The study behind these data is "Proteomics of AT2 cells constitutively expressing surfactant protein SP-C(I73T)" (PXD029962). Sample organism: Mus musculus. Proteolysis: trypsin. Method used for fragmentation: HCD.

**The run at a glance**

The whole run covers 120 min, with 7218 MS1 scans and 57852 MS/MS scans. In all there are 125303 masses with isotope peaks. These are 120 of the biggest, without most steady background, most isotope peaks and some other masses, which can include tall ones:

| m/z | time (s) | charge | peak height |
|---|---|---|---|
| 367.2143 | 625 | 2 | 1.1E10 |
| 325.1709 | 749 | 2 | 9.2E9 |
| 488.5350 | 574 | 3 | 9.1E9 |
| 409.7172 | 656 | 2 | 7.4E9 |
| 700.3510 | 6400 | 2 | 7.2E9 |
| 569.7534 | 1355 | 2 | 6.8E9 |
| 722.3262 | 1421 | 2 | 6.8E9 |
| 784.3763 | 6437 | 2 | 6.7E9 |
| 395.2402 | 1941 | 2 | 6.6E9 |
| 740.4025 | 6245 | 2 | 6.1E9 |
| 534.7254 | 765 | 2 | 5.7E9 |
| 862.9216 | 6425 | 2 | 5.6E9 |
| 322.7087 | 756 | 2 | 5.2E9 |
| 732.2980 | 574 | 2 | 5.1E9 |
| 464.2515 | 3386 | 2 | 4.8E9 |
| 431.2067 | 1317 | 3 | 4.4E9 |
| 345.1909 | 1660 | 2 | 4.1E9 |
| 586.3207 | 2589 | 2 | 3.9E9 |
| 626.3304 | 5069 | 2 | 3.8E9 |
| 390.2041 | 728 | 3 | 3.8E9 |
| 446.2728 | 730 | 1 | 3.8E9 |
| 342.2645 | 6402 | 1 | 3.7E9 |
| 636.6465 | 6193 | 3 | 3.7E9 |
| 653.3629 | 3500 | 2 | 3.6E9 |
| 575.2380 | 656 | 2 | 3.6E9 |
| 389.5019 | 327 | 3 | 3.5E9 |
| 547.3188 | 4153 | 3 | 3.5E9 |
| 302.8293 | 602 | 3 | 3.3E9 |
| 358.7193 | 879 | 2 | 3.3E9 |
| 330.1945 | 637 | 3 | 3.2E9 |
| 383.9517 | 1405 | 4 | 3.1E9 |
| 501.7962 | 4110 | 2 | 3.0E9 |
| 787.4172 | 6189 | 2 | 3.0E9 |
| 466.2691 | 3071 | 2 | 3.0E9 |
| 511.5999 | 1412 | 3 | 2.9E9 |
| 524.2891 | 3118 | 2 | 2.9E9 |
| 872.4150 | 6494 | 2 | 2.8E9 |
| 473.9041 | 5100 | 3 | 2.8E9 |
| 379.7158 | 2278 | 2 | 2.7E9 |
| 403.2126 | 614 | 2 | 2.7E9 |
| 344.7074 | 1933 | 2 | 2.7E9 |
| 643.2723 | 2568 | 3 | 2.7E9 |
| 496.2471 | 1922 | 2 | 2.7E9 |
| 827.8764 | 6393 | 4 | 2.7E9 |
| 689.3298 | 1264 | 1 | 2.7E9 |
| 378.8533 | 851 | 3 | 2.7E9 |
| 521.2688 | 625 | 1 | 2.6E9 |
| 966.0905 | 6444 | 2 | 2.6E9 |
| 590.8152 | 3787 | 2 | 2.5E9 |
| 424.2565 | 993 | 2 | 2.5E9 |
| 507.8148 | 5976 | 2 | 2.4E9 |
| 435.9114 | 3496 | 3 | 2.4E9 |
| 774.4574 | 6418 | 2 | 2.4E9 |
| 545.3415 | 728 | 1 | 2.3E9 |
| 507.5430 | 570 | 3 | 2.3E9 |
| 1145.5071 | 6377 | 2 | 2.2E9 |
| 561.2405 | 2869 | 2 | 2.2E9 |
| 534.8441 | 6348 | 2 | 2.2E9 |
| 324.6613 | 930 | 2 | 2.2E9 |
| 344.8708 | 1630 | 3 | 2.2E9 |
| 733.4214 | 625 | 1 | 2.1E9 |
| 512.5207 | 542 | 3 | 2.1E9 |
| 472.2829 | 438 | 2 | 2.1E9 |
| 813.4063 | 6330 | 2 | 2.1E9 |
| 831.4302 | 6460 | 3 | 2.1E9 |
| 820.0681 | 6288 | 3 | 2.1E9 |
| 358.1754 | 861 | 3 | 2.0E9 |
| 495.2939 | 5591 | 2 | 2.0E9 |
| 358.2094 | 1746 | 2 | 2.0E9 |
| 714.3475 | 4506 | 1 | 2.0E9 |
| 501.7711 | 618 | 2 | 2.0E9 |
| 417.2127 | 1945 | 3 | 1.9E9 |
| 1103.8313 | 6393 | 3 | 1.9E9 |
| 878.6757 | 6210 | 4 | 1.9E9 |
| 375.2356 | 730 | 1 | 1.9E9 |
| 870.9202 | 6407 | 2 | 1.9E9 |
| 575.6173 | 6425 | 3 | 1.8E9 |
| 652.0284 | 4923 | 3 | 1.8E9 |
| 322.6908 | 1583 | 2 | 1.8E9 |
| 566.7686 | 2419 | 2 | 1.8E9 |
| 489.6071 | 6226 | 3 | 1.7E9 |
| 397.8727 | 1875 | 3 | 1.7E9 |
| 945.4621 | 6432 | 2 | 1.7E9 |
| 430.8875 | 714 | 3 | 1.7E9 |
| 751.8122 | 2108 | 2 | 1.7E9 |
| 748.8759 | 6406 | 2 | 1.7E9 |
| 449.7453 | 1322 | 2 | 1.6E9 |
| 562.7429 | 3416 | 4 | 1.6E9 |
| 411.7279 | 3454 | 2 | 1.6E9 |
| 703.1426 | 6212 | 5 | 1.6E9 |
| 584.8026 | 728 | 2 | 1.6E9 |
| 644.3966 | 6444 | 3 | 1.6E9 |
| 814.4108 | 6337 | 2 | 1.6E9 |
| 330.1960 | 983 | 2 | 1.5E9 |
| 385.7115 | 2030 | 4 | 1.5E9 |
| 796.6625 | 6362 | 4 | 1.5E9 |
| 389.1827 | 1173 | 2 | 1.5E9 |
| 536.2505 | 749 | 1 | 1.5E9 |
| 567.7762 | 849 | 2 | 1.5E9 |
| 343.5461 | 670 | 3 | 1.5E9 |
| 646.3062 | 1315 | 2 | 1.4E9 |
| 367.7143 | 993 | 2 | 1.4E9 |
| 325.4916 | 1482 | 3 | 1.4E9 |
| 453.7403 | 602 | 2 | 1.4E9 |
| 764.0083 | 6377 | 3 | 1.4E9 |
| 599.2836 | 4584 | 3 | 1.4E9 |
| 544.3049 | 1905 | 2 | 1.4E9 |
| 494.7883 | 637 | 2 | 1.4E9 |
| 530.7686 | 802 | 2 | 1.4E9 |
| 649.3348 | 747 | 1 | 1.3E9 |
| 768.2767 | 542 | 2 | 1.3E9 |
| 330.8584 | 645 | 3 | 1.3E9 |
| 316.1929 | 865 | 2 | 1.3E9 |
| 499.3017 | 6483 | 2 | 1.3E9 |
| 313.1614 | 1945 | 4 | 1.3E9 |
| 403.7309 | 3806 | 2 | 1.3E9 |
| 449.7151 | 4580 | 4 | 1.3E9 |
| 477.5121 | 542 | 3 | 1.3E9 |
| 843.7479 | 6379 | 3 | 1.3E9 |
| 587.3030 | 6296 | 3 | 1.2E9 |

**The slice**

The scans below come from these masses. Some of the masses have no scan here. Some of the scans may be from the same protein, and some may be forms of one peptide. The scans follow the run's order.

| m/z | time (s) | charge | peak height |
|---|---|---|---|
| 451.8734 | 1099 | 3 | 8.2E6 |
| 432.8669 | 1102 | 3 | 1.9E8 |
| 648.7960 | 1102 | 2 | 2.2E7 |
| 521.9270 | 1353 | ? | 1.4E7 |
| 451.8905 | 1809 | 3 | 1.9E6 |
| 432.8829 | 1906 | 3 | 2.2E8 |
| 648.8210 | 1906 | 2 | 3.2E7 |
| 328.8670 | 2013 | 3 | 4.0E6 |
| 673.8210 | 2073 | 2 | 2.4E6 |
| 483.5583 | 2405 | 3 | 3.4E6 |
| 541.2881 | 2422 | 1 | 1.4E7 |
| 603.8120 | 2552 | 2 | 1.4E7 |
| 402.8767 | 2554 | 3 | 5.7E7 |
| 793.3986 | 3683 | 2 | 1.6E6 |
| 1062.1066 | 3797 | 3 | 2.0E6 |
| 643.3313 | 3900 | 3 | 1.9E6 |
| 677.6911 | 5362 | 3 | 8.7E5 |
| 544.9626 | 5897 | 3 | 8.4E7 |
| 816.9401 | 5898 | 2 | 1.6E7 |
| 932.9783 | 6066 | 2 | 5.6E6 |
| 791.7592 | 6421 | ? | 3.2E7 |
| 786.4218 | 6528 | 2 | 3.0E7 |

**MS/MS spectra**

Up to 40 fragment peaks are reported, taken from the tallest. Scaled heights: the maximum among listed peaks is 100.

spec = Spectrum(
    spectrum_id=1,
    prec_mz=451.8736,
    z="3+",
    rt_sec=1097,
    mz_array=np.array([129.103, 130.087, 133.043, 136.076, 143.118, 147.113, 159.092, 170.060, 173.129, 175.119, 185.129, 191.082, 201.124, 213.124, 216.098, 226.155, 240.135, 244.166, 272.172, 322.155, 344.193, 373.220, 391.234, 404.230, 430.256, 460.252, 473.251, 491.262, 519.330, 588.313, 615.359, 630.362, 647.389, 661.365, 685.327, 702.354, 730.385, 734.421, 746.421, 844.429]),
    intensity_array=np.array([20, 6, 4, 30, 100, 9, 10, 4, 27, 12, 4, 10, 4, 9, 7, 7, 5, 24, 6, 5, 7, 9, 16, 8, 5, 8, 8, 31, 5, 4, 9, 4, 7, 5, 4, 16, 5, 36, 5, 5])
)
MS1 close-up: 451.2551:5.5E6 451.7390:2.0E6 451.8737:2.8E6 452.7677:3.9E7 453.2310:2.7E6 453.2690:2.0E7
Call: YWC[+57.0215]NDGK[+57.0215]TPR
Chance of being right: 75%
From: Lysozyme C-2 (Lyz2, P08905) (or a close relative), if the peptide is right
Labelled peaks:
| m/z | ion |
|---|---|
| 133.04 | Imm-C(cam) |
| 136.08 | Imm-Y |
| 159.09 | Imm-W |
| 175.12 | y1 |
| 272.17 | y2 |
| 322.16 | a2 |
| 373.22 | y3 |
| 615.36 | y5 |
| 730.39 | y6 |
| 844.43 | y7 |

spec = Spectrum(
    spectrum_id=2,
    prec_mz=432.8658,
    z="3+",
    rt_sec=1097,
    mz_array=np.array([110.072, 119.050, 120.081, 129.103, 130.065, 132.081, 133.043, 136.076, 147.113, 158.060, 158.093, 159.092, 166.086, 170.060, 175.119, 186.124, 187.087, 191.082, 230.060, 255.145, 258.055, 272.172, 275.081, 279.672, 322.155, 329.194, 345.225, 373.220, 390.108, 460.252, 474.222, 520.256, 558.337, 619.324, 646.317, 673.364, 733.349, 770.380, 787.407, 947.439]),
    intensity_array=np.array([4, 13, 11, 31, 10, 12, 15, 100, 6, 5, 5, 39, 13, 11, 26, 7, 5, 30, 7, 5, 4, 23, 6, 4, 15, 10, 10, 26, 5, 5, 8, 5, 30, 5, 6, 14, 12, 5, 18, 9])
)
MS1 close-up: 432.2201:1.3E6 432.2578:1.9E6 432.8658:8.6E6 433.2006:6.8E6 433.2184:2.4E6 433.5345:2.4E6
Call: YWC[+57.0215]NDGKTPR
Chance of being right: 99%
From: Lysozyme C-2 (Lyz2, P08905) (or a close relative)
Labelled peaks:
| m/z | ion |
|---|---|
| 133.04 | Imm-C(cam) |
| 136.08 | Imm-Y |
| 158.09 | y1-NH3 |
| 159.09 | Imm-W |
| 175.12 | y1 |
| 186.12 | int. GK |
| 255.15 | y2-NH3 |
| 272.17 | y2 |
| 275.08 | int. C[+57.0215]N |
| 279.67 | y5 2+ |
| 322.16 | a2 |
| 373.22 | y3 |
| 390.11 | int. C[+57.0215]ND |
| 474.22 | y8 2+ |
| 558.34 | y5 |
| 673.36 | y6 |
| 770.38 | y7-NH3 |
| 787.41 | y7 |
| 947.44 | y8 |

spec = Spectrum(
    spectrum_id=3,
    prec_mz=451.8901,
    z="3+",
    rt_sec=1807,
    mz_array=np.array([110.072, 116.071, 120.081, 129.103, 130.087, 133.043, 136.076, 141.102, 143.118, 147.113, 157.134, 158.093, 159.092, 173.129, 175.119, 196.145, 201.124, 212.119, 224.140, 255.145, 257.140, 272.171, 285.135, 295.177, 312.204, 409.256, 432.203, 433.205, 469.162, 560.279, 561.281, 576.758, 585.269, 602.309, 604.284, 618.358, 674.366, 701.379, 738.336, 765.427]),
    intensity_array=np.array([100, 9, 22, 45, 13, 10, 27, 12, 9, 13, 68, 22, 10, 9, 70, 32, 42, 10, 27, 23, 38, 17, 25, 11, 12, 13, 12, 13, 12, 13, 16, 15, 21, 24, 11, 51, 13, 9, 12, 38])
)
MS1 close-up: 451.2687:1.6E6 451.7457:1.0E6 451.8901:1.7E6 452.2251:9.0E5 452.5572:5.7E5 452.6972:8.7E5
Call: AIC[+57.0215]NH[+57.0215]VGLC[+57.0215]PR
Chance of being right: 60%
Lower-ranked matches: [+57.0215]-AIC[+57.0215]NHVGLC[+57.0215]PR (prob. 10%)
Same sequence; the site is what is uncertain.
From: Pulmonary surfactant-associated protein B (Sftpb, P50405), if the peptide is right
Labelled peaks (top candidate):
| m/z | ion |
|---|---|
| 110.07 | Imm-H |
| 133.04 | Imm-C(cam) |
| 157.13 | a2 |
| 158.09 | y1-NH3 |
| 175.12 | y1 |
| 255.15 | y2-NH3 |
| 272.17 | y2 |
| 432.20 | y3 |
| 469.16 | int. C[+57.0215]NH[+57.0215] |
| 576.76 | y9-NH3 2+ |
| 585.27 | y9 2+ |
| 602.31 | y5 |
| 701.38 | y6 |

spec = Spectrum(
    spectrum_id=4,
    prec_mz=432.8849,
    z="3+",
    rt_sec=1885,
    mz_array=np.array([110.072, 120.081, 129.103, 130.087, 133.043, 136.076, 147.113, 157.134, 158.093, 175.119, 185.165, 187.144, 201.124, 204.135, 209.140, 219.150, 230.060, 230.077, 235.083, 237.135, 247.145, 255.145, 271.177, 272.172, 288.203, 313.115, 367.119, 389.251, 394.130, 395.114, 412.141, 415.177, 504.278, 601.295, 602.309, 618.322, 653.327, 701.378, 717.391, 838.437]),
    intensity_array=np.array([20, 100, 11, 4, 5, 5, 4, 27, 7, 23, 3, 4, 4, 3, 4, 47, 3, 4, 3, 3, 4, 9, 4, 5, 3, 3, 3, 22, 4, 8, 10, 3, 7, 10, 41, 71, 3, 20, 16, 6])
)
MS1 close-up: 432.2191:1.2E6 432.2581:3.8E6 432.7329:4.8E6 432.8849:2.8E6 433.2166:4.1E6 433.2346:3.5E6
Call: AIC[+57.0215]NHVGLC[+57.0215]PR
Chance of being right: 99%
From: Pulmonary surfactant-associated protein B (Sftpb, P50405)
Labelled peaks:
| m/z | ion |
|---|---|
| 110.07 | Imm-H |
| 133.04 | Imm-C(cam) |
| 157.13 | a2 |
| 158.09 | y1-NH3 |
| 175.12 | y1 |
| 255.15 | y2-NH3 |
| 272.17 | y2 |
| 412.14 | int. C[+57.0215]NH |
| 415.18 | y3-NH3 |
| 602.31 | y5 |
| 701.38 | y6 |
| 838.44 | y7 |

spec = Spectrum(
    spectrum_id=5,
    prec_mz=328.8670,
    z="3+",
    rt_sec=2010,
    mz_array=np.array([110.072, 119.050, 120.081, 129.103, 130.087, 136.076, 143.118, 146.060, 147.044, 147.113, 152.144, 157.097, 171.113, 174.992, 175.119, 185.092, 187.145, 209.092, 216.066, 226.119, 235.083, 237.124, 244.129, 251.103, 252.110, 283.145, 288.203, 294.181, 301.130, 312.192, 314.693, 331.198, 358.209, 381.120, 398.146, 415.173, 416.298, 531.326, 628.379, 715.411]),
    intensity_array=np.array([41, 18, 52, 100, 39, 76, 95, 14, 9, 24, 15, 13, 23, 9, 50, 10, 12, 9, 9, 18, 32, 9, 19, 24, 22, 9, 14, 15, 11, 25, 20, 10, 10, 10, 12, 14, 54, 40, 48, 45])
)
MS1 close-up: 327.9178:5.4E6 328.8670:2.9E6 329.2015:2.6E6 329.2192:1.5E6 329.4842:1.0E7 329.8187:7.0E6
Call: VGISPDKLR
Chance of being right: 99%
From: Glycine--tRNA ligase (Gars1, Q9CZD3)
Labelled peaks:
| m/z | ion |
|---|---|
| 129.10 | a2 |
| 157.10 | b2 |
| 175.12 | y1 |
| 288.20 | y2 |
| 314.69 | y5 2+ |
| 358.21 | y6 2+ |
| 416.30 | y3 |
| 531.33 | y4 |
| 628.38 | y5 |
| 715.41 | y6 |

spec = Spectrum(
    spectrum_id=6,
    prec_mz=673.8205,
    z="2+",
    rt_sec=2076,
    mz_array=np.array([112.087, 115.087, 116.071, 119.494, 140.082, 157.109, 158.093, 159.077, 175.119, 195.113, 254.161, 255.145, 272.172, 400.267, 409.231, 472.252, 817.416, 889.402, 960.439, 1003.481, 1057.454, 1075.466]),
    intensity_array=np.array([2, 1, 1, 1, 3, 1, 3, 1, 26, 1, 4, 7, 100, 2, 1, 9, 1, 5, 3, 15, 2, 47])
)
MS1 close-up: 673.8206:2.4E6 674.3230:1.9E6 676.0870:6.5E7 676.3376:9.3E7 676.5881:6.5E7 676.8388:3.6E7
Call: GESGSADTVRDPR
Chance of being right: 85%
From: Catalase (Cat, P24270)
Labelled peaks:
| m/z | ion |
|---|---|
| 112.09 | Imm-R-NH3 |
| 157.11 | y1-H2O |
| 158.09 | y1-NH3 |
| 159.08 | a2 |
| 175.12 | y1 |
| 254.16 | y2-H2O |
| 255.15 | y2-NH3 |
| 272.17 | y2 |
| 472.25 | int. DTVR |
| 960.44 | b10 |
| 1057.45 | b11-H2O |
| 1075.47 | b11 |

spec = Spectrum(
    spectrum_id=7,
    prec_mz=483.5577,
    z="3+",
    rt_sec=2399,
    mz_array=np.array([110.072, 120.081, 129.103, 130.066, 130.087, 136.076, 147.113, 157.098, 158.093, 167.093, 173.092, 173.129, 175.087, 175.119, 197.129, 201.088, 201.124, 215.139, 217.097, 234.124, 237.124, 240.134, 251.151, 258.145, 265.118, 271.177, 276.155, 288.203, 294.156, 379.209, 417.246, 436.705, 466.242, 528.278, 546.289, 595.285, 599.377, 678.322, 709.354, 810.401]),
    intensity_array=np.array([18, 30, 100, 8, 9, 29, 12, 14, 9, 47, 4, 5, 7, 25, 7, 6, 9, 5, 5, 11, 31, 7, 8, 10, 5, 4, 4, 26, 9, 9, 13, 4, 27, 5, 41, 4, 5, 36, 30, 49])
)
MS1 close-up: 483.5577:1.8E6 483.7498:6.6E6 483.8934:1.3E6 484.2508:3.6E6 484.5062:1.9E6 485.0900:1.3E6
Call: NFTDVH[+57.0215]PDYGAR
Chance of being right: 35%
Lower-ranked matches: [+57.0215]-NFTDVHPDYGAR (prob. 5%)
Same sequence; the site is what is uncertain.
From: Catalase (Cat, P24270), if the peptide is right
Labelled peaks (top candidate):
| m/z | ion |
|---|---|
| 110.07 | Imm-H |
| 120.08 | Imm-F |
| 136.08 | Imm-Y |
| 158.09 | y1-NH3 |
| 175.12 | y1 |
| 234.12 | a2 |
| 436.71 | y7 2+ |
| 466.24 | y4 |
| 678.32 | y6 |

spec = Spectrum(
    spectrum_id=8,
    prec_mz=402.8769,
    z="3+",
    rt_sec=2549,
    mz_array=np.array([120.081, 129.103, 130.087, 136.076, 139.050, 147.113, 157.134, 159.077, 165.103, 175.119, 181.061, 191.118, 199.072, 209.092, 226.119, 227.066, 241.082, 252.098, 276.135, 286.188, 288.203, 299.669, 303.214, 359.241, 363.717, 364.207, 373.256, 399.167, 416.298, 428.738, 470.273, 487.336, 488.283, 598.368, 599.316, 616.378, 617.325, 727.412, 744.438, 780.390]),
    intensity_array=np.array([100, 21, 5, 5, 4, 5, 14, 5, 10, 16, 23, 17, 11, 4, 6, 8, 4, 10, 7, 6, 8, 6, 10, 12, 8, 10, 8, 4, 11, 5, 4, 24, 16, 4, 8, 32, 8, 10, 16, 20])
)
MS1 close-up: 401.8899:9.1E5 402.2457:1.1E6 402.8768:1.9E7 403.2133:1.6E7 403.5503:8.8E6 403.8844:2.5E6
Call: EDAFQEAIRK
Chance of being right: 99%
From: Pulmonary surfactant-associated protein B (Sftpb, P50405)
Labelled peaks:
| m/z | ion |
|---|---|
| 120.08 | Imm-F |
| 129.10 | y1-H2O |
| 130.09 | y1-NH3 |
| 147.11 | y1 |
| 227.07 | b2-H2O |
| 276.14 | int. FQ |
| 286.19 | y2-NH3 |
| 303.21 | y2 |
| 363.72 | y6-H2O 2+ |
| 364.21 | y6-NH3 2+ |
| 416.30 | y3 |
| 470.27 | int. EAIR |
| 487.34 | y4 |
| 598.37 | y5-H2O |
| 616.38 | y5 |
| 727.41 | y6-NH3 |
| 744.44 | y6 |
Looks chimeric with: ALDKYEDVVR/3 at m/z 403.22, with y1 175.12, y3 373.26, y4 488.28, y5 617.33, y6 780.39

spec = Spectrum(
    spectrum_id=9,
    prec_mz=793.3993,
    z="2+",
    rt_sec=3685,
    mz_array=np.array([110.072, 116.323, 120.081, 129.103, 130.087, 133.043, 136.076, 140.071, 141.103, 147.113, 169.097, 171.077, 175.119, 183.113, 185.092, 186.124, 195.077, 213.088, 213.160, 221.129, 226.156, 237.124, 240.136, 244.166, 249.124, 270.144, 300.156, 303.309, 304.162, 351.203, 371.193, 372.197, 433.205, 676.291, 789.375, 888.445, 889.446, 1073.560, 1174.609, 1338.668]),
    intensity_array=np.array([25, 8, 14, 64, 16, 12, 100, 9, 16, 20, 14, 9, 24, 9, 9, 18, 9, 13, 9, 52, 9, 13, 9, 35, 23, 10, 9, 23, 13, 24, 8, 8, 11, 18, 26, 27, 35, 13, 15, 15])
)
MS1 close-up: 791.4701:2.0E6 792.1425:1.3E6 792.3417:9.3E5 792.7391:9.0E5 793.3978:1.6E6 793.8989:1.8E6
Call: TFYTK[+57.0215]VLNEEER
Chance of being right: 90%
From: Catalase (Cat, P24270)
Labelled peaks:
| m/z | ion |
|---|---|
| 120.08 | Imm-F |
| 136.08 | Imm-Y |
| 175.12 | y1 |
| 213.16 | int. VL |
| 221.13 | a2 |
| 249.12 | b2 |
| 304.16 | y2 |
| 433.21 | y3 |
| 676.29 | y5 |
| 789.38 | y6 |
| 888.45 | y7 |
| 1073.56 | y8 |
| 1174.61 | y9 |

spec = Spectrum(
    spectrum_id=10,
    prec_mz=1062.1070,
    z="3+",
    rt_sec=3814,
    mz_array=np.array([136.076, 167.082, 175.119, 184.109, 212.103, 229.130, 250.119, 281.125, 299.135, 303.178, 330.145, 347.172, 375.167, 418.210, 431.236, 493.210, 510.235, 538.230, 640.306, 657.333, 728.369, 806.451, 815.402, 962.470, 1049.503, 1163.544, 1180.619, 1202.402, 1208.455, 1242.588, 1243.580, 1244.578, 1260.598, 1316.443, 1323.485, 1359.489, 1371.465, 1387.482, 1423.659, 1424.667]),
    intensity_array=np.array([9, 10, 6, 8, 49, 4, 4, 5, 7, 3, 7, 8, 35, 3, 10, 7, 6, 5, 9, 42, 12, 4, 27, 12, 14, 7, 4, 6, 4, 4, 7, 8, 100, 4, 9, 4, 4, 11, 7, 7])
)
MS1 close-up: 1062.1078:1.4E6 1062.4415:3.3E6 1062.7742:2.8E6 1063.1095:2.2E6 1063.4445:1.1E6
Call: DGPMC[+57.0215]M[+15.9949]HDNQGGAPNYYPNSFSAPEQQR
Chance of being right: 50%
Lower-ranked matches: DGPM[+15.9949]C[+57.0215]MHDNQGGAPNYYPNSFSAPEQQR (prob. 50%)
Same sequence; the site is what is uncertain.
From: Catalase (Cat, P24270)
Labelled peaks (top candidate):
| m/z | ion |
|---|---|
| 136.08 | Imm-Y |
| 175.12 | y1 |
| 184.11 | int. PN-CO |
| 212.10 | int. PN |
| 281.13 | int. PNS-H2O |
| 299.14 | int. PNS |
| 303.18 | y2 |
| 375.17 | int. PNY |
| 431.24 | y3 |
| 538.23 | int. PNYY |
| 640.31 | y5-NH3 |
| 657.33 | y5 |
| 728.37 | y6 |
| 815.40 | y7 |
| 962.47 | y8 |
| 1049.50 | y9 |
| 1163.54 | y10 |
| 1202.40 | b10 |
| 1242.59 | y11-H2O |
| 1243.58 | y11-NH3 |
| 1244.58 | y11-NH3 isotope |
| 1260.60 | y11 |
| 1316.44 | b12 |
| 1323.49 | b13-CH4SO |
| 1359.49 | a13 |
| 1387.48 | b13 |
| 1423.66 | y12 |
| 1424.67 | y12 isotope |

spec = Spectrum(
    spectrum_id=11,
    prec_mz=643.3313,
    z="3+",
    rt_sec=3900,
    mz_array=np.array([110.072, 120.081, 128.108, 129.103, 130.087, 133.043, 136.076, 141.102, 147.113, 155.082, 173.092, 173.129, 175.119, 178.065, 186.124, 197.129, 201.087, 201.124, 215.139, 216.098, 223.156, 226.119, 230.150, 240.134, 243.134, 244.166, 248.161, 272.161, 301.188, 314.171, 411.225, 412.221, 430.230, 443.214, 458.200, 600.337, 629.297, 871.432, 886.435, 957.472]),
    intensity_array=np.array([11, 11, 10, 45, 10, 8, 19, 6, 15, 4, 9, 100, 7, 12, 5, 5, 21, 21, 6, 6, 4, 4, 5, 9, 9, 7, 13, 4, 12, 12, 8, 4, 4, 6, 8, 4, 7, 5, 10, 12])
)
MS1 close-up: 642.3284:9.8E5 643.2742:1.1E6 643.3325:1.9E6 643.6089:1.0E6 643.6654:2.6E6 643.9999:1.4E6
Call: TVAELEAEKAGTVSMYTK
Chance of being right: 90%
From: NAD(P) transhydrogenase, mitochondrial (Nnt, Q61941)
Labelled peaks:
| m/z | ion |
|---|---|
| 129.10 | y1-H2O |
| 130.09 | y1-NH3 |
| 136.08 | Imm-Y |
| 147.11 | y1 |
| 173.09 | int. AE-CO |
| 173.13 | a2 |
| 201.09 | int. AE |
| 201.12 | b2 |
| 215.14 | int. EL-CO |
| 230.15 | y2-H2O |
| 243.13 | int. EL |
| 244.17 | a3 |
| 248.16 | y2 |
| 272.16 | b3 |
| 314.17 | int. AEL |
| 411.23 | y3 |
| 443.21 | int. AELE |
| 629.30 | y5 |
| 886.44 | y8 |
| 957.47 | y9 |

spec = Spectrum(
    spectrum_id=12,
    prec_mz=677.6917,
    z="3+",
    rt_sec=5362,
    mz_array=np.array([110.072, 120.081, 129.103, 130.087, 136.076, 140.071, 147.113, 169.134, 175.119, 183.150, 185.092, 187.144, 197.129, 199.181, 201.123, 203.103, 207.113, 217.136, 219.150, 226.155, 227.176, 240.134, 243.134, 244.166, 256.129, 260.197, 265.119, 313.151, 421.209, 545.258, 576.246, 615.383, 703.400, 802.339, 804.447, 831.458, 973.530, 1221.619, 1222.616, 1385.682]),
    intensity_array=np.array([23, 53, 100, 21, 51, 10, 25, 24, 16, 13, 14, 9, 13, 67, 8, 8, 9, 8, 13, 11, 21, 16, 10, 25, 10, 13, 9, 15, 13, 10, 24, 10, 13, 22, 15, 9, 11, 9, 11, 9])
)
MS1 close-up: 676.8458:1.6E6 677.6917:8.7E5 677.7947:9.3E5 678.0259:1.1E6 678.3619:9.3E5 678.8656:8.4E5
Call: ILYEKYSGC[+57.0215]LTESNLIK
Chance of being right: 99%
From: Protein-glutamine gamma-glutamyltransferase 2 (Tgm2, P21981)
Labelled peaks:
| m/z | ion |
|---|---|
| 129.10 | y1-H2O |
| 130.09 | y1-NH3 |
| 136.08 | Imm-Y |
| 147.11 | y1 |
| 187.14 | y3 2+ |
| 199.18 | a2 |
| 227.18 | b2 |
| 244.17 | y4 2+ |
| 260.20 | y2 |
| 421.21 | int. YEK |
| 703.40 | y6 |
| 804.45 | y7 |
| 1221.62 | y11 |
| 1222.62 | y11 isotope |

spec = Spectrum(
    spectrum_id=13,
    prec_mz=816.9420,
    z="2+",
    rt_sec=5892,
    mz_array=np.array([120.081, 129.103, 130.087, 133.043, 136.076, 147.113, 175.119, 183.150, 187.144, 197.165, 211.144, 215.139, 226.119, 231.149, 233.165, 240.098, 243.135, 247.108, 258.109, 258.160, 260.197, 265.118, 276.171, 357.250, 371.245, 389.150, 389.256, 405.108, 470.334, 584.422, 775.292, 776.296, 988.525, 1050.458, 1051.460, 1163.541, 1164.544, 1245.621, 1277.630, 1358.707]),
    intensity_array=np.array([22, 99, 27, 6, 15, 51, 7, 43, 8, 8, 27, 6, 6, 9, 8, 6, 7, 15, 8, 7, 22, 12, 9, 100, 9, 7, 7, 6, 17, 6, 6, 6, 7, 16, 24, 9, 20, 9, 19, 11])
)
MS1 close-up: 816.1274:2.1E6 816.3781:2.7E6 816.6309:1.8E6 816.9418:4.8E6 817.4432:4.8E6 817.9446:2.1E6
Call: KFLEQEC[+57.0215]DILPLK
Chance of being right: 99%
From: Pulmonary surfactant-associated protein B (Sftpb, P50405)
Labelled peaks:
| m/z | ion |
|---|---|
| 120.08 | Imm-F |
| 129.10 | y1-H2O |
| 130.09 | y1-NH3 |
| 133.04 | Imm-C(cam) |
| 147.11 | y1 |
| 183.15 | int. LP-CO |
| 211.14 | int. LP |
| 215.14 | int. LE-CO |
| 240.10 | int. EQ-H2O |
| 243.14 | int. LE |
| 258.11 | int. EQ |
| 258.16 | b2-H2O |
| 260.20 | y2 |
| 276.17 | b2 |
| 357.25 | y3 |
| 371.25 | b3-H2O |
| 389.15 | int. C[+57.0215]DI |
| 389.26 | b3 |
| 405.11 | int. EC[+57.0215]D |
| 470.33 | y4 |
| 1050.46 | b8 |
| 1163.54 | b9 |

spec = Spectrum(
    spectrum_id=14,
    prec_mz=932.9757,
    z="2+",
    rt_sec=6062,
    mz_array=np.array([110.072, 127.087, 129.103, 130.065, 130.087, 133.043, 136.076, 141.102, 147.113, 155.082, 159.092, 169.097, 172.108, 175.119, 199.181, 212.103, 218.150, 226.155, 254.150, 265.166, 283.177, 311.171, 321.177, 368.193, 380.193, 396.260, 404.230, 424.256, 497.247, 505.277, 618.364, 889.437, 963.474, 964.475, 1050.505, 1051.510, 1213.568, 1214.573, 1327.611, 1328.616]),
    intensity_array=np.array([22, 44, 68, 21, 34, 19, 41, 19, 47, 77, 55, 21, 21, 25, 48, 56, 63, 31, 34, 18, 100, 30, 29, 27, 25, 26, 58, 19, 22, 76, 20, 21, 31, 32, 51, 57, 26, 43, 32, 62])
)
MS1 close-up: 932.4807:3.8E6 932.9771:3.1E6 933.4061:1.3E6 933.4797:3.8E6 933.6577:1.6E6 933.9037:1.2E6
Call: LLGPGVNYSGC[+57.0215]QITWAK picked at isotope +1
Chance of being right: 80%
Lower-ranked matches: LLGPGVN[+0.9840]YSGC[+57.0215]QITWAK (prob. 5%)
The 1 Da shift has two readings: isotope or deamidation.
From: Signal transducer and activator of transcription 3 (Stat3, P42227)
Labelled peaks (top candidate):
| m/z | ion |
|---|---|
| 129.10 | y1-H2O |
| 130.09 | y1-NH3 |
| 133.04 | Imm-C(cam) |
| 136.08 | Imm-Y |
| 147.11 | y1 |
| 159.09 | Imm-W |
| 199.18 | a2 |
| 212.10 | int. GPG |
| 218.15 | y2 |
| 254.15 | int. PGV |
| 311.17 | int. GPGV |
| 368.19 | int. PGVN |
| 404.23 | y3 |
| 505.28 | y4 |
| 618.36 | y5 |
| 963.47 | y8 |
| 964.48 | y8 isotope |
| 1050.51 | y9 |
| 1051.51 | y9 isotope |
| 1213.57 | y10 |
| 1214.57 | y10 isotope |
| 1327.61 | y11 |
| 1328.62 | y11 isotope |

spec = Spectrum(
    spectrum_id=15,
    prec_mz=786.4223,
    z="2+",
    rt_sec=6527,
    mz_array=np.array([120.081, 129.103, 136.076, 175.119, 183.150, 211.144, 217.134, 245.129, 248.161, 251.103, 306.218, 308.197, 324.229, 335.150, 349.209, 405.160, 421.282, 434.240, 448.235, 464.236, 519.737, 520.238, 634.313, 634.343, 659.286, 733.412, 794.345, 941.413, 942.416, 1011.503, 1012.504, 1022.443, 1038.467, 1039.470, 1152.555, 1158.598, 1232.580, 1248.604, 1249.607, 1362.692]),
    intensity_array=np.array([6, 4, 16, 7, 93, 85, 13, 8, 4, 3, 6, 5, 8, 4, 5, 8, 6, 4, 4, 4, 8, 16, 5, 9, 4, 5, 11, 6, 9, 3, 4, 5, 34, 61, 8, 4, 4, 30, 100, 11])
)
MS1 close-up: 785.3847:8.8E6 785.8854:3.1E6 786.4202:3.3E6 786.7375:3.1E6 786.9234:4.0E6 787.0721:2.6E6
Call: LPIPLPFC[+57.0215]WLC[+57.0215]R
Chance of being right: 90%
From: Pulmonary surfactant-associated protein B (Sftpb, P50405)
Labelled peaks:
| m/z | ion |
|---|---|
| 120.08 | Imm-F |
| 175.12 | y1 |
| 183.15 | a2 |
| 211.14 | b2 |
| 217.13 | int. PF-CO |
| 245.13 | int. PF |
| 306.22 | b3-H2O |
| 308.20 | int. PIP |
| 324.23 | b3 |
| 335.15 | y2 |
| 405.16 | int. PFC[+57.0215] |
| 421.28 | b4 |
| 448.24 | y3 |
| 519.74 | y7 2+ |
| 634.31 | y4 |
| 794.35 | y5 |
| 941.41 | y6 |
| 1038.47 | y7 |
| 1248.60 | y9 |

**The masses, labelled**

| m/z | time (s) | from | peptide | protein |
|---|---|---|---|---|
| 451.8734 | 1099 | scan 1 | YWC[+57.0215]NDGK[+57.0215]TPR (uncertain) | Lyz2 (or a close relative), if the peptide is right |
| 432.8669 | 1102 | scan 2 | YWC[+57.0215]NDGKTPR | Lyz2 (or a close relative) |
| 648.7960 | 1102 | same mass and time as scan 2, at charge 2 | YWC[+57.0215]NDGKTPR | Lyz2 (or a close relative) |
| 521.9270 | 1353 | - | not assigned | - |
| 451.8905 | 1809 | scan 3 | AIC[+57.0215]NH[+57.0215]VGLC[+57.0215]PR (uncertain) | Sftpb, if the peptide is right |
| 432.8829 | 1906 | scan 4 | AIC[+57.0215]NHVGLC[+57.0215]PR | Sftpb |
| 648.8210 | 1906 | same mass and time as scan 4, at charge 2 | AIC[+57.0215]NHVGLC[+57.0215]PR | Sftpb |
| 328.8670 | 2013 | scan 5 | VGISPDKLR | Gars1 |
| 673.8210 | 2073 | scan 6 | GESGSADTVRDPR | Cat |
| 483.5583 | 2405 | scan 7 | NFTDVH[+57.0215]PDYGAR (only a guess) | Cat, if the peptide is right |
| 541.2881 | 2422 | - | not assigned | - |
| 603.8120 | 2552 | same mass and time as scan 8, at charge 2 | EDAFQEAIRK | Sftpb |
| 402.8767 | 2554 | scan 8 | EDAFQEAIRK | Sftpb |
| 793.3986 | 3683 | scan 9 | TFYTK[+57.0215]VLNEEER | Cat |
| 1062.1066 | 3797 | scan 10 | DGPMC[+57.0215]M[+15.9949]HDNQGGAPNYYPNSFSAPEQQR (site uncertain) | Cat |
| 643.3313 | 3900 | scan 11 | TVAELEAEKAGTVSMYTK | Nnt |
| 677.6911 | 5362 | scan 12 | ILYEKYSGC[+57.0215]LTESNLIK | Tgm2 |
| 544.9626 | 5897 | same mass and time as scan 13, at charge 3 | KFLEQEC[+57.0215]DILPLK | Sftpb |
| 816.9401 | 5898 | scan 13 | KFLEQEC[+57.0215]DILPLK | Sftpb |
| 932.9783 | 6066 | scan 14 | LLGPGVNYSGC[+57.0215]QITWAK picked at isotope +1 (uncertain) | Stat3 |
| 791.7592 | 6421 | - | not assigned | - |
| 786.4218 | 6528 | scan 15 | LPIPLPFC[+57.0215]WLC[+57.0215]R | Sftpb |

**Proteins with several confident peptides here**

- Scans 4, 8, 13 and 15: 4 peptides of Pulmonary surfactant-associated protein B (Sftpb, P50405). These scans cover residues 84-105, 134-144 and 192-203 of its 377 residues. Scan 3 may belong here too.
- Scans 6, 9 and 10: 3 peptides of Catalase (Cat, P24270). These scans cover residues 118-130, 389-416 and 445-456 of its 527 residues. Scan 7 may belong here too.